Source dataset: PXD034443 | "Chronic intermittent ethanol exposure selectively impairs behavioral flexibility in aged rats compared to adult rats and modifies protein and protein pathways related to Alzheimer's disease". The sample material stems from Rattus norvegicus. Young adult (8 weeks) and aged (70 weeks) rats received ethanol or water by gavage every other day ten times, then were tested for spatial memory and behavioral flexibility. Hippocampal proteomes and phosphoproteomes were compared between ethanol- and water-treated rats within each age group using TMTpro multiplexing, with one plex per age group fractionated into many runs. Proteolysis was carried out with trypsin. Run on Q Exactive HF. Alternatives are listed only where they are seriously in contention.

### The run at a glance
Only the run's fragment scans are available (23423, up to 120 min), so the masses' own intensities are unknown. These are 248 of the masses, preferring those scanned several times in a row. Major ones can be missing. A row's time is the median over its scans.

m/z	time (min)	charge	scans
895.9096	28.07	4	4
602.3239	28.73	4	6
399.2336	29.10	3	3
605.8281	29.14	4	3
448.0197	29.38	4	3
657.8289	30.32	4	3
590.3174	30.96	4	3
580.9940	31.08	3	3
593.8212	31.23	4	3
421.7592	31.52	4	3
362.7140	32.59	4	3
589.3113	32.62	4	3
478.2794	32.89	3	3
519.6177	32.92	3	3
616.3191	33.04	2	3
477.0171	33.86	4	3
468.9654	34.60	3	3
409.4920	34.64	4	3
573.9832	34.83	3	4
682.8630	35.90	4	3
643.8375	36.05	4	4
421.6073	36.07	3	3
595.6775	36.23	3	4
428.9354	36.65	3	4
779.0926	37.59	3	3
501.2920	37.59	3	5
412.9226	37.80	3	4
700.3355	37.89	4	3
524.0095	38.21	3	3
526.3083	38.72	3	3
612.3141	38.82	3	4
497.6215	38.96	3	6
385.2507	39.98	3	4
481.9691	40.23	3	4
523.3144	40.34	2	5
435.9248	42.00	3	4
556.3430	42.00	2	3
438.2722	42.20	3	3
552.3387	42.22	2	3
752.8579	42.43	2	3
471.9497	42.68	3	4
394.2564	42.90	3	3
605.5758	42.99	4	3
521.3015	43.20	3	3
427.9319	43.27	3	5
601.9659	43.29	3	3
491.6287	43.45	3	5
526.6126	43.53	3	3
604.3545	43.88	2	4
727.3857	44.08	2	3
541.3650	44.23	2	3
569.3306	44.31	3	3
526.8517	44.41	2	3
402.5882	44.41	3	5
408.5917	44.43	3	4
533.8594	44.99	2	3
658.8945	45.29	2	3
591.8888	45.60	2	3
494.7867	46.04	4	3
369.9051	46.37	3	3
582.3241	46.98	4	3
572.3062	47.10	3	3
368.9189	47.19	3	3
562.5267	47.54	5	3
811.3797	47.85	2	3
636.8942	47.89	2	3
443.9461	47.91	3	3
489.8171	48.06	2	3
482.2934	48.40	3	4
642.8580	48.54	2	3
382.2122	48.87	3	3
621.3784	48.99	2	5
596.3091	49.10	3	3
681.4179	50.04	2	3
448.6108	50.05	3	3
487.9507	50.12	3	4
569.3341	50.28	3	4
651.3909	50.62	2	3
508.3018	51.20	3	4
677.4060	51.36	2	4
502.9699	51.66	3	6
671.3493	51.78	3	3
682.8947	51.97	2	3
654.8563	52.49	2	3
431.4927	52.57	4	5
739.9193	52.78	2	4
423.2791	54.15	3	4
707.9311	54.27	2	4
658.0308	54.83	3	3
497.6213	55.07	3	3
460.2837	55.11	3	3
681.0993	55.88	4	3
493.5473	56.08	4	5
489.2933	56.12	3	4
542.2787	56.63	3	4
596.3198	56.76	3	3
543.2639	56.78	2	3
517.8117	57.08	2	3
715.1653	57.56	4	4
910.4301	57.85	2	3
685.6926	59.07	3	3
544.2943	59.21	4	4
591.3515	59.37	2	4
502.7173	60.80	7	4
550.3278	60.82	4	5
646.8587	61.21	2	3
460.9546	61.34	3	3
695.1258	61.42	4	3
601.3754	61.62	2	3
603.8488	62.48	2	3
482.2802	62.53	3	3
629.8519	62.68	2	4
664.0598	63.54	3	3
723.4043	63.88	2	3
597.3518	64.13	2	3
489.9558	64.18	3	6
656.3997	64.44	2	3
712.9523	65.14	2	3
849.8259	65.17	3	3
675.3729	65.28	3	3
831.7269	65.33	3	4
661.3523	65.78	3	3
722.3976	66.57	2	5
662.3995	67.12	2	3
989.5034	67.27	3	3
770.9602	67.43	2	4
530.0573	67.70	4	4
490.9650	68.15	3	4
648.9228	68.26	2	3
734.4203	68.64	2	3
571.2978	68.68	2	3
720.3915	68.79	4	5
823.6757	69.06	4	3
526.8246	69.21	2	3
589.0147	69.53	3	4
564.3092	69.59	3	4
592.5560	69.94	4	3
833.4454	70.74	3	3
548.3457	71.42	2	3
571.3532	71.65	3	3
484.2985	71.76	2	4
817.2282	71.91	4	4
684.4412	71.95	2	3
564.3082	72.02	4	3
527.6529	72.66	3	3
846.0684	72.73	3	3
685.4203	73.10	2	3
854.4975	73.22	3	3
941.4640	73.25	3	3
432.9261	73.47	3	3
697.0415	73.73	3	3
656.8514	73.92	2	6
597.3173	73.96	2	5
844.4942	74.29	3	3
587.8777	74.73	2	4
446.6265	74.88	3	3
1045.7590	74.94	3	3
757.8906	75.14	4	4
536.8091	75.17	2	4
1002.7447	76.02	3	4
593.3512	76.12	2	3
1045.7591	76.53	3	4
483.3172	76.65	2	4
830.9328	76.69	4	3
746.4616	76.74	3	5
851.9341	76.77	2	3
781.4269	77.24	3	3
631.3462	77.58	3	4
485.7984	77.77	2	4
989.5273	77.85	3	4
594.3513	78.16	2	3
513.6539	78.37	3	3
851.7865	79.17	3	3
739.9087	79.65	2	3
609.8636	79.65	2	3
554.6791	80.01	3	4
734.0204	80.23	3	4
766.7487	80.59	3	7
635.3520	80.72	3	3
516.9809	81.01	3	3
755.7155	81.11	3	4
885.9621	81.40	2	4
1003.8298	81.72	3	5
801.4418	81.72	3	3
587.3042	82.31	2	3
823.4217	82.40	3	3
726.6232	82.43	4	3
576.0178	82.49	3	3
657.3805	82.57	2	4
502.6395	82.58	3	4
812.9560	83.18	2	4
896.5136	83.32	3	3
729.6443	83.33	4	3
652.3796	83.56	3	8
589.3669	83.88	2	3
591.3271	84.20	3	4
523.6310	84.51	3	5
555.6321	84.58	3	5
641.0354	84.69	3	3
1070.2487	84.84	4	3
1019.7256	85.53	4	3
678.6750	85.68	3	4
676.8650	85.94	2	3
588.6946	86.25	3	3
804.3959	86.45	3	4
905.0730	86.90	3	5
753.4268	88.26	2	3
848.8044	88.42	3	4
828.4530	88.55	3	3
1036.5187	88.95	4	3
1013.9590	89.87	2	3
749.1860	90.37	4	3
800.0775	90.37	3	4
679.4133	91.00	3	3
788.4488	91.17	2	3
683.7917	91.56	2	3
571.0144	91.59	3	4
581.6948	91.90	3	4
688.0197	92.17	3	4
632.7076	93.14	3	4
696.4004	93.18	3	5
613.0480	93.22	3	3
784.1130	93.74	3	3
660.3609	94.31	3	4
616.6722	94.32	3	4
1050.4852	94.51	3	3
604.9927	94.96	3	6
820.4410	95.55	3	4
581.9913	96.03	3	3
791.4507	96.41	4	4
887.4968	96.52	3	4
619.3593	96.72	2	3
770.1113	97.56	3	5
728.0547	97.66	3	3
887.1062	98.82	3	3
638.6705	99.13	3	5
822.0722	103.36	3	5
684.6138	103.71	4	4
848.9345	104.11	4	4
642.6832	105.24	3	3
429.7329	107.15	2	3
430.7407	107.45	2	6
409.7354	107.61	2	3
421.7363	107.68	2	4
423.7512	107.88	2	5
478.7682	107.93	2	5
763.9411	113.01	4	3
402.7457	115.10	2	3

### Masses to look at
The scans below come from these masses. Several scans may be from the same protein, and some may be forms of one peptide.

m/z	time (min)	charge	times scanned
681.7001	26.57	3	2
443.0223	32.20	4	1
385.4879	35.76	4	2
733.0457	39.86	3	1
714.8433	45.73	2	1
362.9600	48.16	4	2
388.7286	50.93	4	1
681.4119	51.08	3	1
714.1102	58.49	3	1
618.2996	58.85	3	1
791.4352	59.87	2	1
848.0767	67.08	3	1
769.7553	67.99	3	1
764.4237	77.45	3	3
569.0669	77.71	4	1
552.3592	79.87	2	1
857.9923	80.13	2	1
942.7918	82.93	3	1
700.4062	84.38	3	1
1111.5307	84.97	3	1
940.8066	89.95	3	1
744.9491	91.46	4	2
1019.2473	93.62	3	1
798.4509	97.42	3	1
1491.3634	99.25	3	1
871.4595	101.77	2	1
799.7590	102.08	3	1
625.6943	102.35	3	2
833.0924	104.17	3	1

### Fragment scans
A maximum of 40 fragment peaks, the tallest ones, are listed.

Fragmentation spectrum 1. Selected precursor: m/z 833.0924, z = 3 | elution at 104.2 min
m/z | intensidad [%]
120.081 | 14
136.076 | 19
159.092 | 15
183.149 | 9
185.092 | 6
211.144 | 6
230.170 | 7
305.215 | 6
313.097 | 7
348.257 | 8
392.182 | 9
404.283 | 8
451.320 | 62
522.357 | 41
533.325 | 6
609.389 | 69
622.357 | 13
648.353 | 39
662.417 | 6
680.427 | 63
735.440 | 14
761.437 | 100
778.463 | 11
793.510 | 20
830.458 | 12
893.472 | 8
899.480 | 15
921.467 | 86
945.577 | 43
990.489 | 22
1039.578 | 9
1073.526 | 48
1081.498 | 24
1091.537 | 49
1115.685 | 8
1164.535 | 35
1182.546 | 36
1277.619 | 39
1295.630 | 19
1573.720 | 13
Putative peptide: (tmtpro)-VEDLC(cam)C(cam)TLYDMLASAK(tmtpro)
Confidence: near certain, 99%
Competing matches: nothing close
From: Activating signal cointegrator 1 complex subunit 3 (Ascc3, F1LPQ2)
Fragment matches: 136.08 = immonium Y | 305.22 = tag ion | 392.18 = LYD internal | 404.28 = b1+ | 451.32 = y1+ | 522.36 = y2+ | 533.33 = b2+ | 609.39 = y3+ | 648.35 = b3+ | 662.42 = y4-H2O+ | 680.43 = y4+ | 761.44 = b4+ | 793.51 = y5+ | 893.47 = a5+ | 921.47 = b5+ | 1039.58 = y7+ | 1081.50 = b6+ | 1164.54 = b7-H2O+ | 1182.55 = b7+ | 1277.62 = b8-H2O+ | 1295.63 = b8+ | 1573.72 = b10+

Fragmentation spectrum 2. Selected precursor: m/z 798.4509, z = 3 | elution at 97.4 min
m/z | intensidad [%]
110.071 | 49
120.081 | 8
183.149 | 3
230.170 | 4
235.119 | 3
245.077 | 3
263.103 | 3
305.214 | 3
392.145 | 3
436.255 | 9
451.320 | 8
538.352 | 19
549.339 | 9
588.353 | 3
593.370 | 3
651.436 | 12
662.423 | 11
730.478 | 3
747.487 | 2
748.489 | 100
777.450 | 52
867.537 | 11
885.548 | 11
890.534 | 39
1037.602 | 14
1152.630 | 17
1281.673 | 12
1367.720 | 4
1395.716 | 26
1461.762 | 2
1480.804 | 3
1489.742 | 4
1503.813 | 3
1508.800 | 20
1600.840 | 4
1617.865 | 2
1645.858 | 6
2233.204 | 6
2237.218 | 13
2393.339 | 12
Putative peptide: (tmtpro)-MLLDIFDENLHPLSK(tmtpro)
Confidence: near certain, 99%
Competing matches: nothing close
From: Similar to 5730405I09Rik protein (Predicted), isoform CRA_b (RGD1565969_predicted, A6KPN3)
Fragment matches: 110.07 = immonium H | 120.08 = immonium F | 235.12 = HP internal | 245.08 = DE internal | 263.10 = FD internal | 305.21 = tag ion | 392.15 = FDE internal | 436.26 = b1+ | 451.32 = y1+ | 538.35 = y2+ | 549.34 = b2+ | 651.44 = y3+ | 662.42 = b3+ | 730.48 = y4-H2O+ | 748.49 = y4+ | 777.45 = b4+ | 867.54 = y5-H2O+ | 885.55 = y5+ | 890.53 = b5+ | 1037.60 = b6+ | 1152.63 = b7+ | 1281.67 = b8+ | 1367.72 = a9+ | 1395.72 = b9+ | 1480.80 = a10+ | 1503.81 = y10+ | 1508.80 = b10+ | 1617.87 = a11+ | 1645.86 = b11+ | 2393.34 = precursor+

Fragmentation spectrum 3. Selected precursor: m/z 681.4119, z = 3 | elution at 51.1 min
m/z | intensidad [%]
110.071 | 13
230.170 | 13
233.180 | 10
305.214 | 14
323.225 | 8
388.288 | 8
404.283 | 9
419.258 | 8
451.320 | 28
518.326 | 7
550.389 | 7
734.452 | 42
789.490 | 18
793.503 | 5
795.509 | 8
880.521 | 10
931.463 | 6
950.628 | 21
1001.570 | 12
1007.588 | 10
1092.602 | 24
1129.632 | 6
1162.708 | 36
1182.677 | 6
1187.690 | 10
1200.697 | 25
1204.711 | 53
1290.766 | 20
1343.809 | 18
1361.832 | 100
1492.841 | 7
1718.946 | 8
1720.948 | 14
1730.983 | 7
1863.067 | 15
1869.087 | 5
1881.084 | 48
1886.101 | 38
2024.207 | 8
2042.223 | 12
Putative peptide: (tmtpro)-NVK(tmtpro)PDQW(ox)VK(tmtpro)
Confidence: very likely, 90%
Competing matches: nothing close
From: Aminopeptidase (Npepps, F1M9V7)
Fragment matches: 305.21 = tag ion | 419.26 = b1+ | 451.32 = y1+ | 518.33 = b2+ | 550.39 = y2+ | 734.45 = y3-H2O+ | 880.52 = y4+ | 950.63 = b3+ | 1092.60 = y6+ | 1162.71 = b5+ | 1290.77 = b6+ | 1492.84 = b7+ | 2042.22 = precursor+

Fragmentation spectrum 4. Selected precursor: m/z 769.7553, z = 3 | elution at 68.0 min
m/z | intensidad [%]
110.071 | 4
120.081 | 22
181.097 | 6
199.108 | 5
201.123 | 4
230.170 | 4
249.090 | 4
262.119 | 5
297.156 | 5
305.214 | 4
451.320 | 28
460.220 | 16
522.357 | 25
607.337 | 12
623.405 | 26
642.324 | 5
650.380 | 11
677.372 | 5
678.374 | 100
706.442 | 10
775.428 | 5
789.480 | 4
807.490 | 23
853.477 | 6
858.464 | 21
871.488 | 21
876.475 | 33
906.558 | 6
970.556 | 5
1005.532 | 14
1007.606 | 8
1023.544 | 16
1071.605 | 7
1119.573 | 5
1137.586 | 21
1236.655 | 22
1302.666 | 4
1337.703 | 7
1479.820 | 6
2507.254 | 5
Putative peptide: (tmtpro)-STGGAPTFNVTVTM(ox)TAK(tmtpro)
Confidence: near certain, 99%
Competing matches: nothing close
From: Profilin-1 (Pfn1, P62963)
Fragment matches: 120.08 = immonium F | 181.10 = PT-H2O internal | 199.11 = PT internal | 201.12 = VT internal | 249.09 = TM(ox) internal | 262.12 = FN internal | 305.21 = tag ion | 451.32 = y1+ | 460.22 = PTFN internal | 522.36 = y2+ | 607.34 = b4+ | 623.41 = y3+ | 650.38 = a5+ | 678.37 = b5+ | 706.44 = y4-CH4SO+ | 775.43 = b6+ | 807.49 = y5-CH4SO+ | 853.48 = y5-H2O+ | 858.46 = b7-H2O+ | 871.49 = y5+ | 876.48 = b7+ | 906.56 = y6-CH4SO+ | 970.56 = y6+ | 1005.53 = b8-H2O+ | 1007.61 = y7-CH4SO+ | 1023.54 = b8+ | 1071.61 = y7+ | 1119.57 = b9-H2O+ | 1137.59 = b9+ | 1236.66 = b10+ | 1337.70 = b11+

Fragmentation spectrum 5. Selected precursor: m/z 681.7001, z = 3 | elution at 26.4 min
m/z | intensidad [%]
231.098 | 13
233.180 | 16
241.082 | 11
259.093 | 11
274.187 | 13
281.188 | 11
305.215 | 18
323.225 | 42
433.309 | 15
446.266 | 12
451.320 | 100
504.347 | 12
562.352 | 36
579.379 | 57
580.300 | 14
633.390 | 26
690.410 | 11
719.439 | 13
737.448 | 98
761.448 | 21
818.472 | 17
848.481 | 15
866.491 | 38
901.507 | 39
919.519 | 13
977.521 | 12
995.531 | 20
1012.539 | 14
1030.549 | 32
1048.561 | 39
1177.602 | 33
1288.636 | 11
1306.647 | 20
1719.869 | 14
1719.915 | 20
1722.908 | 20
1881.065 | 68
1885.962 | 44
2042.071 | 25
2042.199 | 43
Putative peptide: not identified

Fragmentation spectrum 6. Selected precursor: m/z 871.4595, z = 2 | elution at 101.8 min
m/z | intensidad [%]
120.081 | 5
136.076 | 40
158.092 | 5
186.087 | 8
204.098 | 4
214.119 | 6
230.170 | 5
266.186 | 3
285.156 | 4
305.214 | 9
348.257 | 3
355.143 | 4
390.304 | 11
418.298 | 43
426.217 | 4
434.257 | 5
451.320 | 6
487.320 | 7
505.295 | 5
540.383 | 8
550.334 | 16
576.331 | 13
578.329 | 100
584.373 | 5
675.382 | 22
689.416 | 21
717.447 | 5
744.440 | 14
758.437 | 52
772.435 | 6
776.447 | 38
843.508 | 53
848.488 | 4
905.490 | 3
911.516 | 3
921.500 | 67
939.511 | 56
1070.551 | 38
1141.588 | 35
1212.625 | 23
Putative peptide: (tmtpro)-EAALSYMAAIVNAN
Confidence: near certain, 99%
Competing matches: nothing close
From: Ubiquitin conjugation factor E4 (Ube4b, A0A8I6GAW9)
Fragment matches: 136.08 = immonium Y | 186.09 = y2-H2O+ | 204.10 = y2+ | 214.12 = VN internal | 285.16 = VNA internal | 305.21 = tag ion | 434.26 = b1+ | 505.30 = b2+ | 576.33 = b3+ | 689.42 = b4+ | 758.44 = b5-H2O+ | 776.45 = b5+ | 911.52 = a6+ | 921.50 = b6-H2O+ | 939.51 = b6+ | 1070.55 = b7+ | 1141.59 = b8+ | 1212.63 = b9+

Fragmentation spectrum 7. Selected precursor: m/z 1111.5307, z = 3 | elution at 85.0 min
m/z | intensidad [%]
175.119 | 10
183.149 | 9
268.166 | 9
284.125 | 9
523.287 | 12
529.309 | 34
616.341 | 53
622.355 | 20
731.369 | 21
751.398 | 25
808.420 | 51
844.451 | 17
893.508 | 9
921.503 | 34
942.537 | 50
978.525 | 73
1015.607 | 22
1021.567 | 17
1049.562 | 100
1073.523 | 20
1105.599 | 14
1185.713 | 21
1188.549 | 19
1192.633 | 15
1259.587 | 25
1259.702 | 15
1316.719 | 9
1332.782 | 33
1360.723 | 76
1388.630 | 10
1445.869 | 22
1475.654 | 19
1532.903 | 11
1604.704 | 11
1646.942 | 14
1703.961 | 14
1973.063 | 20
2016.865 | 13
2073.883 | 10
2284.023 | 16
Putative peptide: (tmtpro)-SMVEGLGAPLGPEGEESEADNDIDSPGSLR
Confidence: near certain, 99%
Competing matches: nothing close
From: Rho guanine nucleotide exchange factor 26 (Arhgef26, D4A1D2)
Fragment matches: 175.12 = y1+ | 268.17 = PLG internal | 284.13 = GPE internal | 523.29 = b2+ | 529.31 = y5+ | 616.34 = y6+ | 622.36 = b3+ | 731.37 = y7+ | 751.40 = b4+ | 808.42 = b5+ | 844.45 = y8+ | 893.51 = a6+ | 921.50 = b6+ | 978.53 = b7+ | 1021.57 = a8+ | 1049.56 = b8+ | 1073.52 = y10+ | 1188.55 = y11+ | 1259.59 = y12+ | 1259.70 = b10+ | 1316.72 = b11+ | 1388.63 = y13+ | 1475.65 = y14+ | 1604.70 = y15+ | 2016.87 = y19+ | 2073.88 = y20+ | 2284.02 = y22+

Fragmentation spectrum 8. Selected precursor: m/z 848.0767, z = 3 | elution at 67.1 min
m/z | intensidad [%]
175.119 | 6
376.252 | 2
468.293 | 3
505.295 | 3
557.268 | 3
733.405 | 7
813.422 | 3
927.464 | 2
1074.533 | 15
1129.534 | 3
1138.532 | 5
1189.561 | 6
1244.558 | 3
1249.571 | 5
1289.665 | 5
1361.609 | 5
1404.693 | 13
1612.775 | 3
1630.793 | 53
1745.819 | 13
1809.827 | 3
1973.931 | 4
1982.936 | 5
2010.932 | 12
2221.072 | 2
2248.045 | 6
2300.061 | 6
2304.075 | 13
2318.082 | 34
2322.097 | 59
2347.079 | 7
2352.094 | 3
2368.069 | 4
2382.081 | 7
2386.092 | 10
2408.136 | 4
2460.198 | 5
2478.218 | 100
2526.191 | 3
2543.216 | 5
Putative peptide: (tmtpro)-AELDDLRGDDFNGSSNPLM(ox)R
Confidence: very likely, 90%
Competing matches: nothing close
From: MTCL family member 3 (Mtcl3, A0ABK0L8H3)
Fragment matches: 175.12 = y1+ | 376.25 = b1+ | 468.29 = y4-CH4SO+ | 505.30 = b2+ | 733.41 = b4+ | 813.42 = y8-CH4SO+ | 927.46 = y9-CH4SO+ | 1074.53 = y10-CH4SO+ | 1138.53 = y10+ | 1189.56 = y11-CH4SO+ | 1289.67 = b9+ | 1361.61 = y13-CH4SO+ | 1404.69 = b10+ | 1630.79 = y15-CH4SO+ | 1745.82 = y16-CH4SO+ | 1973.93 = y18-CH4SO+ | 1982.94 = a16+ | 2010.93 = b16+ | 2221.07 = b18+

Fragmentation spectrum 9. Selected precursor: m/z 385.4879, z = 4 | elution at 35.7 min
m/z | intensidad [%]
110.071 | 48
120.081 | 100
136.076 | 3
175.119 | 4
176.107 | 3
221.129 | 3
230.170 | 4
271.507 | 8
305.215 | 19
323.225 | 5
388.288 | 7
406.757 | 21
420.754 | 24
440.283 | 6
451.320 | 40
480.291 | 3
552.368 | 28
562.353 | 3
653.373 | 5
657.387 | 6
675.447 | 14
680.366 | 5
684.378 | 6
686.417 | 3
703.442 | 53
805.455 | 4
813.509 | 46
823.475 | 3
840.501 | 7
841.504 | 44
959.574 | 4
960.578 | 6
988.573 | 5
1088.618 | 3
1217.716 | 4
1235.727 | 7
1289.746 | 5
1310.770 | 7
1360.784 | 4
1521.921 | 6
Putative peptide: (tmtpro)-RLEHFTK(tmtpro)
Confidence: near certain, 98%
Competing matches: nothing close
From: Capping protein regulator and myosin 1 linker 1 (Carmil1, A0A8I6A2B1)
Fragment matches: 110.07 = immonium H | 120.08 = immonium F | 305.22 = tag ion | 420.75 = b4++ | 451.32 = y1+ | 552.37 = y2+ | 675.45 = a3+ | 686.42 = b3-NH3+ | 703.44 = b3+ | 823.48 = b4-NH3+ | 840.50 = b4+ | 1088.62 = b6+

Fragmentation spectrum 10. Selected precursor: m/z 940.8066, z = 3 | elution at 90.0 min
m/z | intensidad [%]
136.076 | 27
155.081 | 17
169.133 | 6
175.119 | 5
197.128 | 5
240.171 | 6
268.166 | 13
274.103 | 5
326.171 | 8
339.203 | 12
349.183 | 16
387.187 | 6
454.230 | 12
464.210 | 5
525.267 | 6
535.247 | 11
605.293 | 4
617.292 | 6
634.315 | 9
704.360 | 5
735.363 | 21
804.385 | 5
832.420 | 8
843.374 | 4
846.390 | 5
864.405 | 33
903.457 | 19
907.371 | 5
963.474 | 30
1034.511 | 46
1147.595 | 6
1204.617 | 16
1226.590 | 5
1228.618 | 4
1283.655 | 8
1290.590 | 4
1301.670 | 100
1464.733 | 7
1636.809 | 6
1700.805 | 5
Putative peptide: VSGELFAQAPVEQYPGIAVETVADSSR
Confidence: near certain, 99%
Competing matches: nothing close
From: Adaptin ear-binding coat-associated protein 1 (Necap1, P69682)
Fragment matches: 136.08 = immonium Y | 155.08 = PG internal | 169.13 = PV-CO internal | 175.12 = y1+ | 197.13 = PV internal | 268.17 = APV internal | 274.10 = SGE internal | 326.17 = PVE internal | 339.20 = PGIA internal | 349.18 = y3+ | 387.19 = SGEL internal | 454.23 = PVEQ internal | 464.21 = y4+ | 535.25 = y5+ | 617.29 = y6-NH3+ | 634.32 = y6+ | 704.36 = b7+ | 735.36 = y7+ | 832.42 = b8+ | 846.39 = y8-H2O+ | 864.41 = y8+ | 903.46 = b9+ | 963.47 = y9+ | 1034.51 = y10+ | 1147.60 = y11+ | 1204.62 = y12+ | 1228.62 = b12+ | 1283.66 = y13-H2O+ | 1301.67 = y13+ | 1464.73 = y14+

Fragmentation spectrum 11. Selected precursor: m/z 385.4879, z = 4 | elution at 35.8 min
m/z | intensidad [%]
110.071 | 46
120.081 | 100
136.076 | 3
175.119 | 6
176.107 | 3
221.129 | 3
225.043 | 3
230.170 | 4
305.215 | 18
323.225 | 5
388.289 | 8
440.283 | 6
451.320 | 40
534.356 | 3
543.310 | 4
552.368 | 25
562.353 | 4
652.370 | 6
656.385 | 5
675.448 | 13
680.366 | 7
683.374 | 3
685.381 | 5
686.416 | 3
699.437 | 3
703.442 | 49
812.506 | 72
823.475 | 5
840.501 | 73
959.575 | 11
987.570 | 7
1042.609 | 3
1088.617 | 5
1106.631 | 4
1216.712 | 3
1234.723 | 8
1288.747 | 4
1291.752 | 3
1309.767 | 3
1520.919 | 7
The same precursor as scan 9 and at about the same time. The peaks in common include that scan's b3+, b4+, b6+, y1+ and y2+.
Putative peptide: (tmtpro)-RLEHFTK(tmtpro)
Confidence: near certain, 98%
Competing matches: nothing close
From: Capping protein regulator and myosin 1 linker 1 (Carmil1, A0A8I6A2B1)
Fragment matches: 110.07 = immonium H | 120.08 = immonium F | 305.22 = tag ion | 451.32 = y1+ | 534.36 = y2-H2O+ | 552.37 = y2+ | 675.45 = a3+ | 686.42 = b3-NH3+ | 699.44 = y3+ | 703.44 = b3+ | 812.51 = a4+ | 823.48 = b4-NH3+ | 840.50 = b4+ | 959.58 = a5+ | 987.57 = b5+ | 1088.62 = b6+

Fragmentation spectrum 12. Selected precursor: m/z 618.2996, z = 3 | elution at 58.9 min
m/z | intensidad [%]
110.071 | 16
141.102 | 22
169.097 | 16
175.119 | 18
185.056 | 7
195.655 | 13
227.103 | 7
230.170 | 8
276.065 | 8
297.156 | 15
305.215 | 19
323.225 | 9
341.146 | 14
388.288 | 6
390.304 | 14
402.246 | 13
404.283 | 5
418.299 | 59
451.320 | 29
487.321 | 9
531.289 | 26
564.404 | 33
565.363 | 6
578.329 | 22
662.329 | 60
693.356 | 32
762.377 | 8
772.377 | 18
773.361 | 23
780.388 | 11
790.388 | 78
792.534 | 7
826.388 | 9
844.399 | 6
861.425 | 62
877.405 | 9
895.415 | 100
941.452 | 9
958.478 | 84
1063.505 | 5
Putative peptide: (tmtpro)-IC(cam)DSDPAQMENIR
Confidence: near certain, 99%
Competing matches: nothing close
From: Adhesion G protein-coupled receptor L3 (Adgrl3, Q9Z173)
Fragment matches: 141.10 = PA-CO internal | 169.10 = PA internal | 175.12 = y1+ | 276.07 = C(cam)D internal | 297.16 = PAQ internal | 305.22 = tag ion | 390.30 = a1+ | 402.25 = y3+ | 418.30 = b1+ | 531.29 = y4+ | 578.33 = b2+ | 662.33 = y5+ | 693.36 = b3+ | 762.38 = b4-H2O+ | 772.38 = y6-H2O+ | 773.36 = y6-NH3+ | 780.39 = b4+ | 790.39 = y6+ | 844.40 = y7-NH3+ | 861.43 = y7+ | 877.41 = b5-H2O+ | 895.42 = b5+ | 941.45 = y8-NH3+ | 958.48 = y8+ | 1063.51 = b7+

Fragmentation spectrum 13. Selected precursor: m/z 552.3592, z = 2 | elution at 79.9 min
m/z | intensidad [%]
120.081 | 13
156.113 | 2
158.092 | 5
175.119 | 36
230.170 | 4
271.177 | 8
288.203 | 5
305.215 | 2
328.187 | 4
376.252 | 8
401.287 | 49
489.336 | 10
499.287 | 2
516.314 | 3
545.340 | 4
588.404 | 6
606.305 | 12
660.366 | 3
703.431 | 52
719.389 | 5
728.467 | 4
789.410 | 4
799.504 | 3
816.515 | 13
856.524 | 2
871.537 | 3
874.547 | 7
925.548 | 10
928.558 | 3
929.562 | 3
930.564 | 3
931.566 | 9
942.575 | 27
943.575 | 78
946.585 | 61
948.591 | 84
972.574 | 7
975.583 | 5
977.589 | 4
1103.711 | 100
Putative peptide: (tmtpro)-ALVDILR
Confidence: near certain, 99%
Competing matches: nothing close
From: Shisa family member 7 (Shisa7, D3ZPJ0)
Fragment matches: 158.09 = y1-NH3+ | 175.12 = y1+ | 271.18 = y2-NH3+ | 288.20 = y2+ | 305.22 = tag ion | 328.19 = LVD internal | 376.25 = b1+ | 401.29 = y3+ | 489.34 = b2+ | 499.29 = y4-NH3+ | 516.31 = y4+ | 588.40 = b3+ | 703.43 = b4+ | 728.47 = y6+ | 816.52 = b5+ | 1103.71 = precursor+

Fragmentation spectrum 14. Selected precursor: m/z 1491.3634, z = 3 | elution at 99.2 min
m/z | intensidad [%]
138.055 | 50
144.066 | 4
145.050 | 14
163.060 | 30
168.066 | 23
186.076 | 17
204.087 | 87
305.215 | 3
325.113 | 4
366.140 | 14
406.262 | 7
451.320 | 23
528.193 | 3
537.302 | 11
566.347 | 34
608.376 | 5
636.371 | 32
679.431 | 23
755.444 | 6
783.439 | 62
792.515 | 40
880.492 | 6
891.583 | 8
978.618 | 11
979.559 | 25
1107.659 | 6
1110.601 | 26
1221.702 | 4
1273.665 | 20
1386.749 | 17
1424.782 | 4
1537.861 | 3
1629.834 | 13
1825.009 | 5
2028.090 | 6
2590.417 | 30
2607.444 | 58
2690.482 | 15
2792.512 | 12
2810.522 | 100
Putative peptide: (tmtpro)-TMVFPVMYLN(HexNAc2Hex9)ESVLIDK(tmtpro)
Confidence: very likely, 90%
Competing matches: nothing close
From: Lysosome membrane protein 2 (Scarb2, P27615)
Fragment matches: 138.06 = HexNAc fragment | 144.07 = HexNAc fragment | 168.07 = HexNAc-2H2O | 186.08 = HexNAc-H2O | 204.09 = HexNAc | 305.22 = tag ion | 366.14 = HexHexNAc | 406.26 = b1+ | 451.32 = y1+ | 528.19 = Hex2HexNAc | 537.30 = b2+ | 566.35 = y2+ | 608.38 = a3+ | 636.37 = b3+ | 679.43 = y3+ | 755.44 = a4+ | 783.44 = b4+ | 792.52 = y4+ | 880.49 = b5+ | 891.58 = y5+ | 978.62 = y6+ | 979.56 = b6+ | 1107.66 = y7+ | 1110.60 = b7+ | 1221.70 = y8+ | 1273.67 = b8+ | 1386.75 = b9+ | 1629.83 = b11+ | 1825.01 = y13+ | 2607.44 = Y0+ | 2810.52 = Y1+

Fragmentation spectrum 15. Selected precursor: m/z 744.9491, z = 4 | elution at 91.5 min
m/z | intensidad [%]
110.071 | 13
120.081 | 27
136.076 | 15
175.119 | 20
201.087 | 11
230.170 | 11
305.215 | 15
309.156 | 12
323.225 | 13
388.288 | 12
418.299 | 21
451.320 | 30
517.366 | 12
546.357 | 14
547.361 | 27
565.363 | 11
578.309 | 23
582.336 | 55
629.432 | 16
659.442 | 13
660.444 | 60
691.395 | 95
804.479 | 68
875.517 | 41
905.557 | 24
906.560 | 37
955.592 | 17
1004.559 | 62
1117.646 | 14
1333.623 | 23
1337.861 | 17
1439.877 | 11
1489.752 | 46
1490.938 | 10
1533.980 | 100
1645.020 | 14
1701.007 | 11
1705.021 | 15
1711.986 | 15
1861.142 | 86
Putative peptide: (tmtpro)-DASILAEIPTQPVK(tmtpro)PLIPPVNR
Confidence: near certain, 99%
Competing matches: nothing close
From: Neuropilin and tolloid-like protein 1 (Neto1, D4AAD6)
Fragment matches: 175.12 = y1+ | 201.09 = AE internal | 305.22 = tag ion | 578.31 = b3+ | 582.34 = y5+ | 629.43 = PVK(tmtpro) internal | 691.40 = b4+ | 804.48 = b5+ | 875.52 = b6+ | 905.56 = y8+ | 955.59 = PTQPVK(tmtpro) internal | 1004.56 = b7+ | 1117.65 = b8+ | 1337.86 = y9+ | 1533.98 = y11+ | 1645.02 = y12-NH3+

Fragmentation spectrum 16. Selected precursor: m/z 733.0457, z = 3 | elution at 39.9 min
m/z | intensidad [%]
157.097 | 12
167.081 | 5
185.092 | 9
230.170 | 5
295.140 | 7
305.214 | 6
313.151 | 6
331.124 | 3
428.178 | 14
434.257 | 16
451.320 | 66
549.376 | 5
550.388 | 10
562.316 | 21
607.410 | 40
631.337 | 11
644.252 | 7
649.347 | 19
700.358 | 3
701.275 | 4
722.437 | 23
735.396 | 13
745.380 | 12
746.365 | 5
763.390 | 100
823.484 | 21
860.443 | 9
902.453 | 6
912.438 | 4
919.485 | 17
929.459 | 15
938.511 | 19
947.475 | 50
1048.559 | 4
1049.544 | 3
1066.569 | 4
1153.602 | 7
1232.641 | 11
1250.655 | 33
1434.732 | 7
Putative peptide: (tmtpro)-EQSNPSPSQDTDGVK(tmtpro)
Confidence: near certain, 99%
Competing matches: nothing close
From: Signal-induced proliferation-associated 1 like 3 (Sipa1l3, F1LYG2)
Fragment matches: 157.10 = GV internal | 167.08 = PS-H2O internal | 185.09 = PS internal | 295.14 = PSQ-H2O internal | 305.21 = tag ion | 313.15 = PSQ internal | 331.12 = SQD internal | 428.18 = PSQD internal | 434.26 = b1+ | 451.32 = y1+ | 550.39 = y2+ | 562.32 = b2+ | 607.41 = y3+ | 631.34 = b3-H2O+ | 644.25 = PSQDTD internal | 649.35 = b3+ | 722.44 = y4+ | 735.40 = a4+ | 745.38 = b4-H2O+ | 746.37 = b4-NH3+ | 763.39 = b4+ | 823.48 = y5+ | 860.44 = b5+ | 919.49 = a6+ | 929.46 = b6-H2O+ | 938.51 = y6+ | 947.48 = b6+ | 1048.56 = y7-H2O+ | 1049.54 = y7-NH3+ | 1066.57 = y7+ | 1153.60 = y8+ | 1232.64 = y9-H2O+ | 1250.66 = y9+ | 1434.73 = y11+

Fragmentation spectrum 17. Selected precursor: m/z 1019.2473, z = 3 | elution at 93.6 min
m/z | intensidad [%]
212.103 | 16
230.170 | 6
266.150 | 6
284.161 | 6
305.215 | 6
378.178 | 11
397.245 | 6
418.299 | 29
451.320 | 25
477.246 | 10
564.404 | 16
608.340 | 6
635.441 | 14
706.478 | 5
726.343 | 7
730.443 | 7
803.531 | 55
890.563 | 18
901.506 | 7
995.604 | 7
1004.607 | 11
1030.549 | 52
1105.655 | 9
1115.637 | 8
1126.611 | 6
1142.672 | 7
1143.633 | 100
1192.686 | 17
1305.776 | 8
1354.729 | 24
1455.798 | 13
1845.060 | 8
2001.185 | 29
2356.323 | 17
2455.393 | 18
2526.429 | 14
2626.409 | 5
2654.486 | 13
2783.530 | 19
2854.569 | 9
Putative peptide: (tmtpro)-LPSQGNELPNPSVILSTNSPAALK(tmtpro)
Confidence: near certain, 99%
Competing matches: nothing close
From: Rho guanine nucleotide exchange factor 26 (Arhgef26, D4A1D2)
Fragment matches: 212.10 = PN internal | 266.15 = PSV-H2O internal | 284.16 = PSV internal | 305.22 = tag ion | 397.25 = PSVI internal | 418.30 = b1+ | 451.32 = y1+ | 564.40 = y2+ | 608.34 = PNPSVI internal | 635.44 = y3+ | 706.48 = y4+ | 730.44 = b4+ | 803.53 = y5+ | 890.56 = y6+ | 901.51 = b6+ | 1004.61 = y7+ | 1030.55 = b7+ | 1105.66 = y8+ | 1115.64 = a8+ | 1126.61 = b8-NH3+ | 1143.63 = b8+ | 1192.69 = y9+ | 1305.78 = y10+ | 1354.73 = b10+

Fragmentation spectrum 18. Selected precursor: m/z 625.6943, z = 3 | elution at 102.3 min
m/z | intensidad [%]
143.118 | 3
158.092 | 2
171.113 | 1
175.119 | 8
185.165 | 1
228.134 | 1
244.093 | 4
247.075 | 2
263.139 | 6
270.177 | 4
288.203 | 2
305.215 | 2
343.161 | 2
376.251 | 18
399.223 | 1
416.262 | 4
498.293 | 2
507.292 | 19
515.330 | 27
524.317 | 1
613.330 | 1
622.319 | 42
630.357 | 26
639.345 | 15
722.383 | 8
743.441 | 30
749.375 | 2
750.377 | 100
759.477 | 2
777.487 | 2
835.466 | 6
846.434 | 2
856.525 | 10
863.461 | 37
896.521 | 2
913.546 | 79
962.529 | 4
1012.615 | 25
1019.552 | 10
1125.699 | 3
Putative peptide: (tmtpro)-AMDQLVGLLDVQLR
Confidence: near certain, 99%
Competing matches: nothing close
From: Adhesion G protein-coupled receptor L3 (Adgrl3, Q9Z173)
Fragment matches: 143.12 = GL-CO internal | 158.09 = y1-NH3+ | 171.11 = GL internal | 175.12 = y1+ | 228.13 = VQ internal | 244.09 = DQ internal | 247.08 = MD internal | 288.20 = y2+ | 305.22 = tag ion | 343.16 = DVQ internal | 376.25 = b1+ | 399.22 = GLLD internal | 416.26 = y3+ | 498.29 = y9-NH3++ | 507.29 = b2+ | 515.33 = y4+ | 613.33 = y5-NH3+ | 622.32 = b3+ | 630.36 = y5+ | 722.38 = a4+ | 743.44 = y6+ | 750.38 = b4+ | 835.47 = a5+ | 846.43 = b5-NH3+ | 856.53 = y7+ | 863.46 = b5+ | 896.52 = y8-NH3+ | 913.55 = y8+ | 962.53 = b6+ | 1012.62 = y9+ | 1019.55 = b7+ | 1125.70 = y10+

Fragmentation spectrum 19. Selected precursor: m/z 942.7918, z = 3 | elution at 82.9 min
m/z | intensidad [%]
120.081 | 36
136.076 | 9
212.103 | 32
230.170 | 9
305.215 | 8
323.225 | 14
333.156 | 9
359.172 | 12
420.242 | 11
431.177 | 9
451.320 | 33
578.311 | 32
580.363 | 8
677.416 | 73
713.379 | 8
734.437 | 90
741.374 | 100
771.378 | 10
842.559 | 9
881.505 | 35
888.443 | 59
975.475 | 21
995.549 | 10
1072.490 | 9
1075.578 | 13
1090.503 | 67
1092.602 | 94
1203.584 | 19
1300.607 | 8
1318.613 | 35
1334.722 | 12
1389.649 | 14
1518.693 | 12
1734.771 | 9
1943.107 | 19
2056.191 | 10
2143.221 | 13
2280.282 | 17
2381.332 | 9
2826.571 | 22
Putative peptide: (tmtpro)-DSAYFSDLDAESEPNFGPEK(tmtpro)
Confidence: near certain, 99%
Competing matches: nothing close
From: Apoptosis-associated tyrosine kinase (Aatk, A0ABK0M0C0)
Fragment matches: 120.08 = immonium F | 136.08 = immonium Y | 212.10 = PN internal | 305.22 = tag ion | 359.17 = PNF internal | 420.24 = b1+ | 431.18 = SDLD internal | 451.32 = y1+ | 578.31 = b3+ | 580.36 = y2+ | 677.42 = y3+ | 713.38 = a4+ | 734.44 = y4+ | 741.37 = b4+ | 881.51 = y5+ | 888.44 = b5+ | 975.48 = b6+ | 995.55 = y6+ | 1072.49 = b7-H2O+ | 1075.58 = y7-NH3+ | 1090.50 = b7+ | 1092.60 = y7+ | 1203.58 = b8+ | 1300.61 = b9-H2O+ | 1318.61 = b9+ | 1389.65 = b10+ | 1518.69 = b11+ | 1734.77 = b13+

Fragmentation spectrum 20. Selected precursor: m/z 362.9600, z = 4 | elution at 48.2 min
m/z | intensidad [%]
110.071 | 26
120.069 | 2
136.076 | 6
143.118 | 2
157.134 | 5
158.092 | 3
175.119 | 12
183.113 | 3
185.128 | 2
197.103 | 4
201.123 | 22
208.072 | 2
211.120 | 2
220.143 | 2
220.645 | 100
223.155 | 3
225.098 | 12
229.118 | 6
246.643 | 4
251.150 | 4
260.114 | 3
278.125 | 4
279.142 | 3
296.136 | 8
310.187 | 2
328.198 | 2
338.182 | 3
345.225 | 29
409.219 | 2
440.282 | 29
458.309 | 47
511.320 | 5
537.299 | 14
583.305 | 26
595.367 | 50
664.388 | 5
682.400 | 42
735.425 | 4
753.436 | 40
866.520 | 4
Putative peptide: (tmtpro)-YDLASHLGIR
Confidence: near certain, 99%
Competing matches: nothing close
From: MTCL family member 3 (Mtcl3, A0ABK0L8H3)
Fragment matches: 110.07 = immonium H | 136.08 = immonium Y | 157.13 = LA-CO internal | 158.09 = y1-NH3+ | 175.12 = y1+ | 185.13 = LA internal | 197.10 = SH-CO internal | 201.12 = DL-CO internal | 223.16 = HL-CO internal | 225.10 = SH internal | 229.12 = DL internal | 251.15 = HL internal | 278.13 = ASH-H2O internal | 296.14 = ASH internal | 328.20 = y3-NH3+ | 338.18 = SHL internal | 345.23 = y3+ | 409.22 = LASH internal | 440.28 = a1+ | 458.31 = y4+ | 583.31 = b2+ | 595.37 = y5+ | 664.39 = y6-H2O+ | 682.40 = y6+ | 735.43 = y7-H2O+ | 753.44 = y7+ | 866.52 = y8+

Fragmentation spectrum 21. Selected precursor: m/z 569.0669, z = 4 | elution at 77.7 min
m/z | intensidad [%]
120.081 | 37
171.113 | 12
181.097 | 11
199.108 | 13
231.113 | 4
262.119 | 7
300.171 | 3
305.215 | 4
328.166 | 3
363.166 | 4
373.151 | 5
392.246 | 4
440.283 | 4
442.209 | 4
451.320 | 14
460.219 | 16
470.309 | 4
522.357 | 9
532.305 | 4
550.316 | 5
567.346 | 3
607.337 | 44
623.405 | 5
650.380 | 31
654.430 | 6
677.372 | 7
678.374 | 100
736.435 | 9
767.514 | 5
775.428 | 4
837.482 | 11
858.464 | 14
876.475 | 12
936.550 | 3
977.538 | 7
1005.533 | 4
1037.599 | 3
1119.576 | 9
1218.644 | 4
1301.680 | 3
Compared with scan 4, this peptide measures about 34.01 Da lighter. The peaks in common include scan 4's b4+, b5+, b6+, b7+, y1+, y2+ and y3+. Moved by the same mass: that scan's y5+ to 837.48, y6+ to 936.55, y7+ to 1037.60.
Putative peptide: (tmtpro)-STGGAPTFNVTVT(-h2o)MTAK(tmtpro)
Confidence: toss-up, 50%
Competing matches: (tmtpro)-STGGAPTFNVTVTMT(-h2o)AK(tmtpro) - long shot, 10%; (tmtpro)-STGGAPT(-h2o)FNVTVTMTAK(tmtpro) - long shot, 10%; (tmtpro)-STGGAPTFNVT(-h2o)VTMTAK(tmtpro) - long shot, 10%; something else - long shot, 20%
Localization is not certain.
From: Profilin-1 (Pfn1, P62963), if the peptide is right
Fragment matches for the leading candidate: 120.08 = immonium F | 171.11 = PT-CO internal | 181.10 = PT-H2O internal | 199.11 = PT internal | 262.12 = FN internal | 305.22 = tag ion | 363.17 = TFN internal | 392.25 = b1+ | 451.32 = y1+ | 460.22 = PTFN internal | 522.36 = y2+ | 532.31 = b3-H2O+ | 550.32 = b3+ | 607.34 = b4+ | 623.41 = y3+ | 650.38 = a5+ | 678.37 = b5+ | 736.44 = y4-H2O+ | 775.43 = b6+ | 837.48 = y5+ | 858.46 = b7-H2O+ | 876.48 = b7+ | 936.55 = y6+ | 1005.53 = b8-H2O+ | 1037.60 = y7+ | 1119.58 = b9-H2O+ | 1218.64 = b10-H2O+

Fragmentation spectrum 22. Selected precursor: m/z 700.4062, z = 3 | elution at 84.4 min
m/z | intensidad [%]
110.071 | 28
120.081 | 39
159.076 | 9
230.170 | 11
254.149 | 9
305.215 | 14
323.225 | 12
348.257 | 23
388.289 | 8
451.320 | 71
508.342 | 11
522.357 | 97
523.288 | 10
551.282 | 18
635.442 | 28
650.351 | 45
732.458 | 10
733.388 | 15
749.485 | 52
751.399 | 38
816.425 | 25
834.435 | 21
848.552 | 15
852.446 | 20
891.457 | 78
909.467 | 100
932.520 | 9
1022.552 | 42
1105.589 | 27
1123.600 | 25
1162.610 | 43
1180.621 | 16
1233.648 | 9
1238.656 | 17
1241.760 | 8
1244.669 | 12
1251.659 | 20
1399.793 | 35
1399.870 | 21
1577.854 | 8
Putative peptide: (tmtpro)-DMVTTGLTGAVNLAK(tmtpro)
Confidence: near certain, 99%
Competing matches: nothing close
From: Perilipin 4 (Plin4, M0R7S5)
Fragment matches: 159.08 = TG internal | 305.22 = tag ion | 451.32 = y1+ | 522.36 = y2+ | 523.29 = a2+ | 551.28 = b2+ | 635.44 = y3+ | 650.35 = b3+ | 732.46 = y4-NH3+ | 733.39 = b4-H2O+ | 749.49 = y4+ | 751.40 = b4+ | 834.44 = b5-H2O+ | 848.55 = y5+ | 852.45 = b5+ | 891.46 = b6-H2O+ | 909.47 = b6+ | 1022.55 = b7+ | 1105.59 = b8-H2O+ | 1123.60 = b8+ | 1162.61 = b9-H2O+ | 1180.62 = b9+ | 1233.65 = b10-H2O+ | 1251.66 = b10+ | 1577.85 = b13+

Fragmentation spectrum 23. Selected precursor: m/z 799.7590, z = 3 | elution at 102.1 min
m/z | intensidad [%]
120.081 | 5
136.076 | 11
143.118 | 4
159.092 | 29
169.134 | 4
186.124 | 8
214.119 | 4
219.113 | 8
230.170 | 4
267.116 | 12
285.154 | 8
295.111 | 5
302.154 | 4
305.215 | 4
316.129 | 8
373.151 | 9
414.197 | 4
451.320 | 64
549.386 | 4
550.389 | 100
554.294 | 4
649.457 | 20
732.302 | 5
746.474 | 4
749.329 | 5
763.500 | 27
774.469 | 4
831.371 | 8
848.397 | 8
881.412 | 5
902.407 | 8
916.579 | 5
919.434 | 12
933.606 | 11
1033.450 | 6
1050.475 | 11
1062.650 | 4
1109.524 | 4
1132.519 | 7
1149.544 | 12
Putative peptide: YMNSGPVVAMVWEGLNVVK(tmtpro)
Confidence: near certain, 99%
Competing matches: nothing close
From: Nucleoside diphosphate kinase B (Nme2, P19804)
Fragment matches: 136.08 = immonium Y | 159.09 = immonium W | 186.12 = NV-CO internal | 214.12 = NV internal | 267.12 = a2+ | 285.15 = GLN internal | 295.11 = b2+ | 302.15 = VAM internal | 305.22 = tag ion | 316.13 = WE internal | 373.15 = WEG internal | 414.20 = EGLN internal | 451.32 = y1+ | 550.39 = y2+ | 649.46 = y3+ | 732.30 = b7-NH3+ | 746.47 = y4-NH3+ | 749.33 = b7+ | 763.50 = y4+ | 831.37 = b8-NH3+ | 848.40 = b8+ | 902.41 = b9-NH3+ | 916.58 = y6-NH3+ | 919.43 = b9+ | 933.61 = y6+ | 1033.45 = b10-NH3+ | 1050.48 = b10+ | 1062.65 = y7+ | 1132.52 = b11-NH3+ | 1149.54 = b11+

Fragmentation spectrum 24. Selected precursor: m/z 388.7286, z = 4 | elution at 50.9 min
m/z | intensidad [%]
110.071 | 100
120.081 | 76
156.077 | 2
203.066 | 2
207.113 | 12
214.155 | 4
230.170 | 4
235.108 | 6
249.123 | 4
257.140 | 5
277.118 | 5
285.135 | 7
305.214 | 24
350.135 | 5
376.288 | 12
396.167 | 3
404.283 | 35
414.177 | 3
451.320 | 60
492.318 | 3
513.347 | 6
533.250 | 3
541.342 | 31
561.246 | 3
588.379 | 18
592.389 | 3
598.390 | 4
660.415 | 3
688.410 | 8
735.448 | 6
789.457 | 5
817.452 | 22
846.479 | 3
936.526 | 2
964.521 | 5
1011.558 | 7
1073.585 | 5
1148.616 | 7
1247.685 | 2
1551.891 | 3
Putative peptide: (tmtpro)-VHFEFHK(tmtpro)
Confidence: near certain, 99%
Competing matches: nothing close
From: Activating signal cointegrator 1 complex subunit 3 (Ascc3, F1LPQ2)
Fragment matches: 110.07 = immonium H | 120.08 = immonium F | 249.12 = FE-CO internal | 257.14 = HF-CO internal | 277.12 = FE internal | 285.14 = HF internal | 305.21 = tag ion | 376.29 = a1+ | 396.17 = HFE-H2O internal | 404.28 = b1+ | 414.18 = HFE internal | 451.32 = y1+ | 513.35 = a2+ | 541.34 = b2+ | 561.25 = HFEF internal | 588.38 = y2+ | 660.42 = a3+ | 688.41 = b3+ | 735.45 = y3+ | 789.46 = a4+ | 817.45 = b4+ | 846.48 = y4-H2O+ | 936.53 = a5+ | 964.52 = b5+ | 1011.56 = y5+ | 1148.62 = y6+ | 1551.89 = precursor+

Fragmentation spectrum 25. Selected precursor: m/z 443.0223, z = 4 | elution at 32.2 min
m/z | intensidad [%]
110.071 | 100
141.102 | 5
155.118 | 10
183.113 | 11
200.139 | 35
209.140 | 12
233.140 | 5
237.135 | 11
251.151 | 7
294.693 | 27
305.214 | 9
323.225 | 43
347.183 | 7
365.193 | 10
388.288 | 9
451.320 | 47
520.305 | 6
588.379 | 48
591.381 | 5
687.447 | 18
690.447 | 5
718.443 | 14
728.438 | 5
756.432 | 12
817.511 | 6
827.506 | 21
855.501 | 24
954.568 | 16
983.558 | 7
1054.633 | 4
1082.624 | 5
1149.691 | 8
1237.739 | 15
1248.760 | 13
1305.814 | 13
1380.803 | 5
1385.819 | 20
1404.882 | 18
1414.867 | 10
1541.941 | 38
Putative peptide: (tmtpro)-NLHVSQVVHK(tmtpro)
Confidence: near certain, 98%
Competing matches: nothing close
From: Serine protease inhibitor A3K (Serpina3k, P05545)
Fragment matches: 110.07 = immonium H | 209.14 = HV-CO internal | 237.14 = HV internal | 251.15 = LH internal | 294.69 = y2++ | 305.21 = tag ion | 451.32 = y1+ | 588.38 = y2+ | 687.45 = y3+ | 827.51 = a5+ | 855.50 = b5+ | 983.56 = b6+ | 1054.63 = a7+ | 1082.62 = b7+ | 1237.74 = y8+

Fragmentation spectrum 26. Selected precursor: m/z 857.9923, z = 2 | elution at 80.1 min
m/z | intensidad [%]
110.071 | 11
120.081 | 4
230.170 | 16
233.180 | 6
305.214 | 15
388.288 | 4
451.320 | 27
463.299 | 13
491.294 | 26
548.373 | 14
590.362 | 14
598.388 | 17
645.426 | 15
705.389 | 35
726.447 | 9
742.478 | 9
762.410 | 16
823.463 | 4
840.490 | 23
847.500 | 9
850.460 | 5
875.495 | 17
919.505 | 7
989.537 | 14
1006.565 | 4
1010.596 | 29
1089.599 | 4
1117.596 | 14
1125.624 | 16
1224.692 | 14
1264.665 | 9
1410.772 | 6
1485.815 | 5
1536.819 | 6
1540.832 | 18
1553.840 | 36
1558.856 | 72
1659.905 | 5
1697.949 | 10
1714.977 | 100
Putative peptide: (tmtpro)-WVDGINQFK(tmtpro)
Confidence: near certain, 99%
Competing matches: nothing close
From: Biphenyl hydrolase like (Bphl, F7FBS0)
Fragment matches: 120.08 = immonium F | 305.21 = tag ion | 451.32 = y1+ | 463.30 = a1+ | 491.29 = b1+ | 590.36 = b2+ | 598.39 = y2+ | 705.39 = b3+ | 726.45 = y3+ | 762.41 = b4+ | 823.46 = y4-NH3+ | 840.49 = y4+ | 847.50 = a5+ | 875.50 = b5+ | 989.54 = b6+ | 1010.60 = y6+ | 1089.60 = a7+ | 1117.60 = b7+ | 1125.62 = y7+ | 1224.69 = y8+ | 1264.67 = b8+ | 1714.98 = precursor+

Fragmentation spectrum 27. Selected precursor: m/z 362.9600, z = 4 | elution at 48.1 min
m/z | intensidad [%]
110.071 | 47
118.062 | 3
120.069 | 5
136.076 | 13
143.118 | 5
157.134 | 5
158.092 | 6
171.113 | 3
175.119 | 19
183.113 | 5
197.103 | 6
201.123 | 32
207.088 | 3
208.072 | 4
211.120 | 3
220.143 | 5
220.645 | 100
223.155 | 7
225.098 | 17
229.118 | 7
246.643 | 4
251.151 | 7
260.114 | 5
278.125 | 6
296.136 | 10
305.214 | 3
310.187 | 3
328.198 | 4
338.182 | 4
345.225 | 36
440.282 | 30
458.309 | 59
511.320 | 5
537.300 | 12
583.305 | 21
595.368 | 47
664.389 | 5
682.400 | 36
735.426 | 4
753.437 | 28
Same precursor as scan 20 and at about the same time. The peaks in common include that scan's b2+, y1+, y3+, y4+, y5+, y6+ and y7+.
Putative peptide: (tmtpro)-YDLASHLGIR
Confidence: near certain, 99%
Competing matches: nothing close
From: MTCL family member 3 (Mtcl3, A0ABK0L8H3)
Fragment matches: 110.07 = immonium H | 136.08 = immonium Y | 143.12 = LG-CO internal | 158.09 = y1-NH3+ | 171.11 = LG internal | 175.12 = y1+ | 197.10 = SH-CO internal | 201.12 = DL-CO internal | 207.09 = SH-H2O internal | 223.16 = HL-CO internal | 225.10 = SH internal | 229.12 = DL internal | 251.15 = HL internal | 278.13 = ASH-H2O internal | 296.14 = ASH internal | 305.21 = tag ion | 328.20 = y3-NH3+ | 338.18 = SHL internal | 345.23 = y3+ | 440.28 = a1+ | 458.31 = y4+ | 583.31 = b2+ | 595.37 = y5+ | 664.39 = y6-H2O+ | 682.40 = y6+ | 735.43 = y7-H2O+ | 753.44 = y7+

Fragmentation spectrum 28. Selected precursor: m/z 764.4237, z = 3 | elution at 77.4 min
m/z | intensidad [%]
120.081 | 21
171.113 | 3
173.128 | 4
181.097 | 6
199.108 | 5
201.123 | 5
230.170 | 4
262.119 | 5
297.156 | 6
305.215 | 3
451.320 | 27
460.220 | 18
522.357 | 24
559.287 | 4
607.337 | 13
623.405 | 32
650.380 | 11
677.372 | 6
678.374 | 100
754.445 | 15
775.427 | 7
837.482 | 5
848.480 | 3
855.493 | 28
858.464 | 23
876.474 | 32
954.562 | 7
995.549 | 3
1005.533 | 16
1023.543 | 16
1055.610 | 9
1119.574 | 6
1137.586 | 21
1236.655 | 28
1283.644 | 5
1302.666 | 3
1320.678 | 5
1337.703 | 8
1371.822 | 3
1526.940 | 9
Compared with scan 4, this peptide measures about 15.99 Da lighter. The peaks in common include that scan's b7+, b8+, b9+, b10+, b11+, y1+, y2+ and y3+. Shifted by that mass: that scan's y5+ to 855.49, y6+ to 954.56, y7+ to 1055.61.
Putative peptide: (tmtpro)-STGGAPTFNVTVTMTAK(tmtpro)
Confidence: near certain, 99%
Competing matches: nothing close
From: Profilin-1 (Pfn1, P62963)
Fragment matches: 120.08 = immonium F | 171.11 = PT-CO internal | 173.13 = VT-CO internal | 181.10 = PT-H2O internal | 199.11 = PT internal | 201.12 = VT internal | 262.12 = FN internal | 305.22 = tag ion | 451.32 = y1+ | 460.22 = PTFN internal | 522.36 = y2+ | 559.29 = PTFNV internal | 607.34 = b4+ | 623.41 = y3+ | 650.38 = a5+ | 678.37 = b5+ | 754.45 = y4+ | 775.43 = b6+ | 837.48 = y5-H2O+ | 848.48 = a7+ | 855.49 = y5+ | 858.46 = b7-H2O+ | 876.47 = b7+ | 954.56 = y6+ | 995.55 = a8+ | 1005.53 = b8-H2O+ | 1023.54 = b8+ | 1055.61 = y7+ | 1119.57 = b9-H2O+ | 1137.59 = b9+ | 1236.66 = b10+ | 1320.68 = b11-NH3+ | 1337.70 = b11+

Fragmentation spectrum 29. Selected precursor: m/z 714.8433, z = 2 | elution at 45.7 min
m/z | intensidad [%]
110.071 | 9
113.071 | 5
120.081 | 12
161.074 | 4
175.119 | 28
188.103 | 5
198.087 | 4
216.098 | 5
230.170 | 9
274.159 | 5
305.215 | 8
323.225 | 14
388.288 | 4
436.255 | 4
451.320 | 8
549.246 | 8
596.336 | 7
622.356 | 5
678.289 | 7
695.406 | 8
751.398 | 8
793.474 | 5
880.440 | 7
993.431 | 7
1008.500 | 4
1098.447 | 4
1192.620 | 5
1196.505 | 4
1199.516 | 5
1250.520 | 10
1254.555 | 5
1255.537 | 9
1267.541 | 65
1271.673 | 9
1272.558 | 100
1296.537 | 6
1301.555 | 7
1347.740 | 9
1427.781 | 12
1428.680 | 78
Putative peptide: (tmtpro)-MSVEEQMDR
Confidence: near certain, 99%
Competing matches: nothing close
From: Pleckstrin homology domain containing A6 (Plekha6, A0A8I6AI30)
Fragment matches: 175.12 = y1+ | 305.22 = tag ion | 436.26 = b1+ | 549.25 = y4+ | 622.36 = b3+ | 678.29 = y5+ | 751.40 = b4+ | 880.44 = b5+ | 993.43 = y8+ | 1008.50 = b6+ | 1428.68 = precursor+

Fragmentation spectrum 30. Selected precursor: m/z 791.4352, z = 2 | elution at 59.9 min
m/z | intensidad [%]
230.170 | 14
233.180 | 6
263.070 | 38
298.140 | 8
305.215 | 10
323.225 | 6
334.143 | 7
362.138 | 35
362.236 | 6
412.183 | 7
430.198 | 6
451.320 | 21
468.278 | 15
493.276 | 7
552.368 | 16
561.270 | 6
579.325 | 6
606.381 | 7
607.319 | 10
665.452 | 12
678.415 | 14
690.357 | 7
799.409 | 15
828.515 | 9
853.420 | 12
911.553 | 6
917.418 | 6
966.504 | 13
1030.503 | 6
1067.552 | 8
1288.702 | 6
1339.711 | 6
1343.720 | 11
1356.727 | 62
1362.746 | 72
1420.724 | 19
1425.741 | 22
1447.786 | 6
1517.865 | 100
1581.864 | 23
Putative peptide: (tmtpro)-GMNM(ox)YLTK(tmtpro)
Confidence: very likely, 90%
Competing matches: nothing close
From: Aminopeptidase (Npepps, F1M9V7)
Fragment matches: 305.22 = tag ion | 362.24 = b1+ | 451.32 = y1+ | 493.28 = b2+ | 552.37 = y2+ | 579.33 = a3+ | 607.32 = b3+ | 665.45 = y3+ | 690.36 = b4-CH4SO+ | 828.52 = y4+ | 853.42 = b5-CH4SO+ | 911.55 = y5-CH4SO+ | 917.42 = b5+ | 966.50 = b6-CH4SO+ | 1030.50 = b6+ | 1067.55 = b7-CH4SO+ | 1581.86 = precursor+

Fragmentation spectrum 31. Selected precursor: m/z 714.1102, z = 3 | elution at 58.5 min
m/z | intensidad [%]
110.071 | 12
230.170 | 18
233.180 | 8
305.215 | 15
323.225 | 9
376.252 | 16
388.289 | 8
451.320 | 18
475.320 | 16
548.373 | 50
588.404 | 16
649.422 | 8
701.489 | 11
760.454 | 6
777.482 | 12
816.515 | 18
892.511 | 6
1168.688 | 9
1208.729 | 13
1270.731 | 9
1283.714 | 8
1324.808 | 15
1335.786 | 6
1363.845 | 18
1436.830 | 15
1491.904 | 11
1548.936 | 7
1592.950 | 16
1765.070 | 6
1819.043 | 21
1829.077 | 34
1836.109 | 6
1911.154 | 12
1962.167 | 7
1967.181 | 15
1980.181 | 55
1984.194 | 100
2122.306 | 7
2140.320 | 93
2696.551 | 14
Putative peptide: (tmtpro)-AVLIDK(tmtpro)DQTPK(tmtpro)
Confidence: near certain, 99%
Competing matches: nothing close
From: 3-hydroxyisobutyryl-CoA hydrolase, mitochondrial (Hibch, Q5XIE6)
Fragment matches: 305.22 = tag ion | 376.25 = b1+ | 451.32 = y1+ | 475.32 = b2+ | 548.37 = y2+ | 588.40 = b3+ | 649.42 = y3+ | 701.49 = b4+ | 760.45 = y4-NH3+ | 777.48 = y4+ | 816.52 = b5+ | 892.51 = y5+ | 1324.81 = y6+ | 1363.85 = b7+ | 1491.90 = b8+ | 1592.95 = b9+ | 1765.07 = y10+ | 2140.32 = precursor+

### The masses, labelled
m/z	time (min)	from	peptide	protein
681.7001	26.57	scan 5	unlabelled	-
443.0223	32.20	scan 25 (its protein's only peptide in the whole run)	(tmtpro)-NLHVSQVVHK(tmtpro)	Serpina3k (rests on one peptide)
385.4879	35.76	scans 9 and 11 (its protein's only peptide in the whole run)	(tmtpro)-RLEHFTK(tmtpro)	Carmil1 (rests on one peptide)
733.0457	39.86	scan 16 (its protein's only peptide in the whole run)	(tmtpro)-EQSNPSPSQDTDGVK(tmtpro)	Sipa1l3 (rests on one peptide)
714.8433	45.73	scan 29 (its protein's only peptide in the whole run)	(tmtpro)-MSVEEQMDR	Plekha6 (rests on one peptide)
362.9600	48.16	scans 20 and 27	(tmtpro)-YDLASHLGIR	Mtcl3
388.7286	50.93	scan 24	(tmtpro)-VHFEFHK(tmtpro)	Ascc3
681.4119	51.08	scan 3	(tmtpro)-NVK(tmtpro)PDQW(ox)VK(tmtpro)	Npepps
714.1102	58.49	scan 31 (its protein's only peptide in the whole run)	(tmtpro)-AVLIDK(tmtpro)DQTPK(tmtpro)	Hibch (rests on one peptide)
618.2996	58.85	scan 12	(tmtpro)-IC(cam)DSDPAQMENIR	Adgrl3
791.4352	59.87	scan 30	(tmtpro)-GMNM(ox)YLTK(tmtpro)	Npepps
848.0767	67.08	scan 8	(tmtpro)-AELDDLRGDDFNGSSNPLM(ox)R	Mtcl3
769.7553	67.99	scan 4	(tmtpro)-STGGAPTFNVTVTM(ox)TAK(tmtpro)	Pfn1
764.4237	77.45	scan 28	(tmtpro)-STGGAPTFNVTVTMTAK(tmtpro)	Pfn1
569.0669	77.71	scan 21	(tmtpro)-STGGAPTFNVTVT(-h2o)MTAK(tmtpro) (uncertain)	Pfn1, if the peptide is right
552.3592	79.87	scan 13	(tmtpro)-ALVDILR	Shisa7
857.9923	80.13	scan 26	(tmtpro)-WVDGINQFK(tmtpro)	Bphl
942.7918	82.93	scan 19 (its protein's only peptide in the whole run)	(tmtpro)-DSAYFSDLDAESEPNFGPEK(tmtpro)	Aatk (rests on one peptide)
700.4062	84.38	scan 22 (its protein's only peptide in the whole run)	(tmtpro)-DMVTTGLTGAVNLAK(tmtpro)	Plin4 (rests on one peptide)
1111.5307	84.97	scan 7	(tmtpro)-SMVEGLGAPLGPEGEESEADNDIDSPGSLR	Arhgef26
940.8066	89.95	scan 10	VSGELFAQAPVEQYPGIAVETVADSSR	Necap1
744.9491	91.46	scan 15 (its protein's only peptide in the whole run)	(tmtpro)-DASILAEIPTQPVK(tmtpro)PLIPPVNR	Neto1 (rests on one peptide)
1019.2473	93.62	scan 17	(tmtpro)-LPSQGNELPNPSVILSTNSPAALK(tmtpro)	Arhgef26
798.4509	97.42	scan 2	(tmtpro)-MLLDIFDENLHPLSK(tmtpro)	Similar to 5730405I09Rik protein (Predicted), isoform CRA_b (A6KPN3)
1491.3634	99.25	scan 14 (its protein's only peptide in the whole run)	(tmtpro)-TMVFPVMYLN(HexNAc2Hex9)ESVLIDK(tmtpro)	Scarb2 (rests on one peptide)
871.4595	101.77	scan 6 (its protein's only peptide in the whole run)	(tmtpro)-EAALSYMAAIVNAN	Ube4b (rests on one peptide)
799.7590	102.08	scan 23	YMNSGPVVAMVWEGLNVVK(tmtpro)	Nme2
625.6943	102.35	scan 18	(tmtpro)-AMDQLVGLLDVQLR	Adgrl3
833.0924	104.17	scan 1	(tmtpro)-VEDLC(cam)C(cam)TLYDMLASAK(tmtpro)	Ascc3

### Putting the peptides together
- Scans 1 and 24: 2 peptides of Activating signal cointegrator 1 complex subunit 3 (Ascc3, F1LPQ2). These scans cover residues 244-259 and 2089-2095 of its 2197 residues.
- Scans 3 and 30: 2 peptides of Aminopeptidase (Npepps, F1M9V7). These scans cover residues 461-468 and 573-581 of its 920 residues.
- Scans 7 and 17: 2 peptides of Rho guanine nucleotide exchange factor 26 (Arhgef26, D4A1D2). These scans cover residues 219-242 and 278-307 of its 869 residues.
- Scans 8, 20 and 27: 2 peptides of MTCL family member 3 (Mtcl3, A0ABK0L8H3). These scans cover residues 614-633 and 733-742 of its 974 residues.
- Scans 12 and 18: 2 peptides of Adhesion G protein-coupled receptor L3 (Adgrl3, Q9Z173). These scans cover residues 133-145 and 661-674 of its 1550 residues.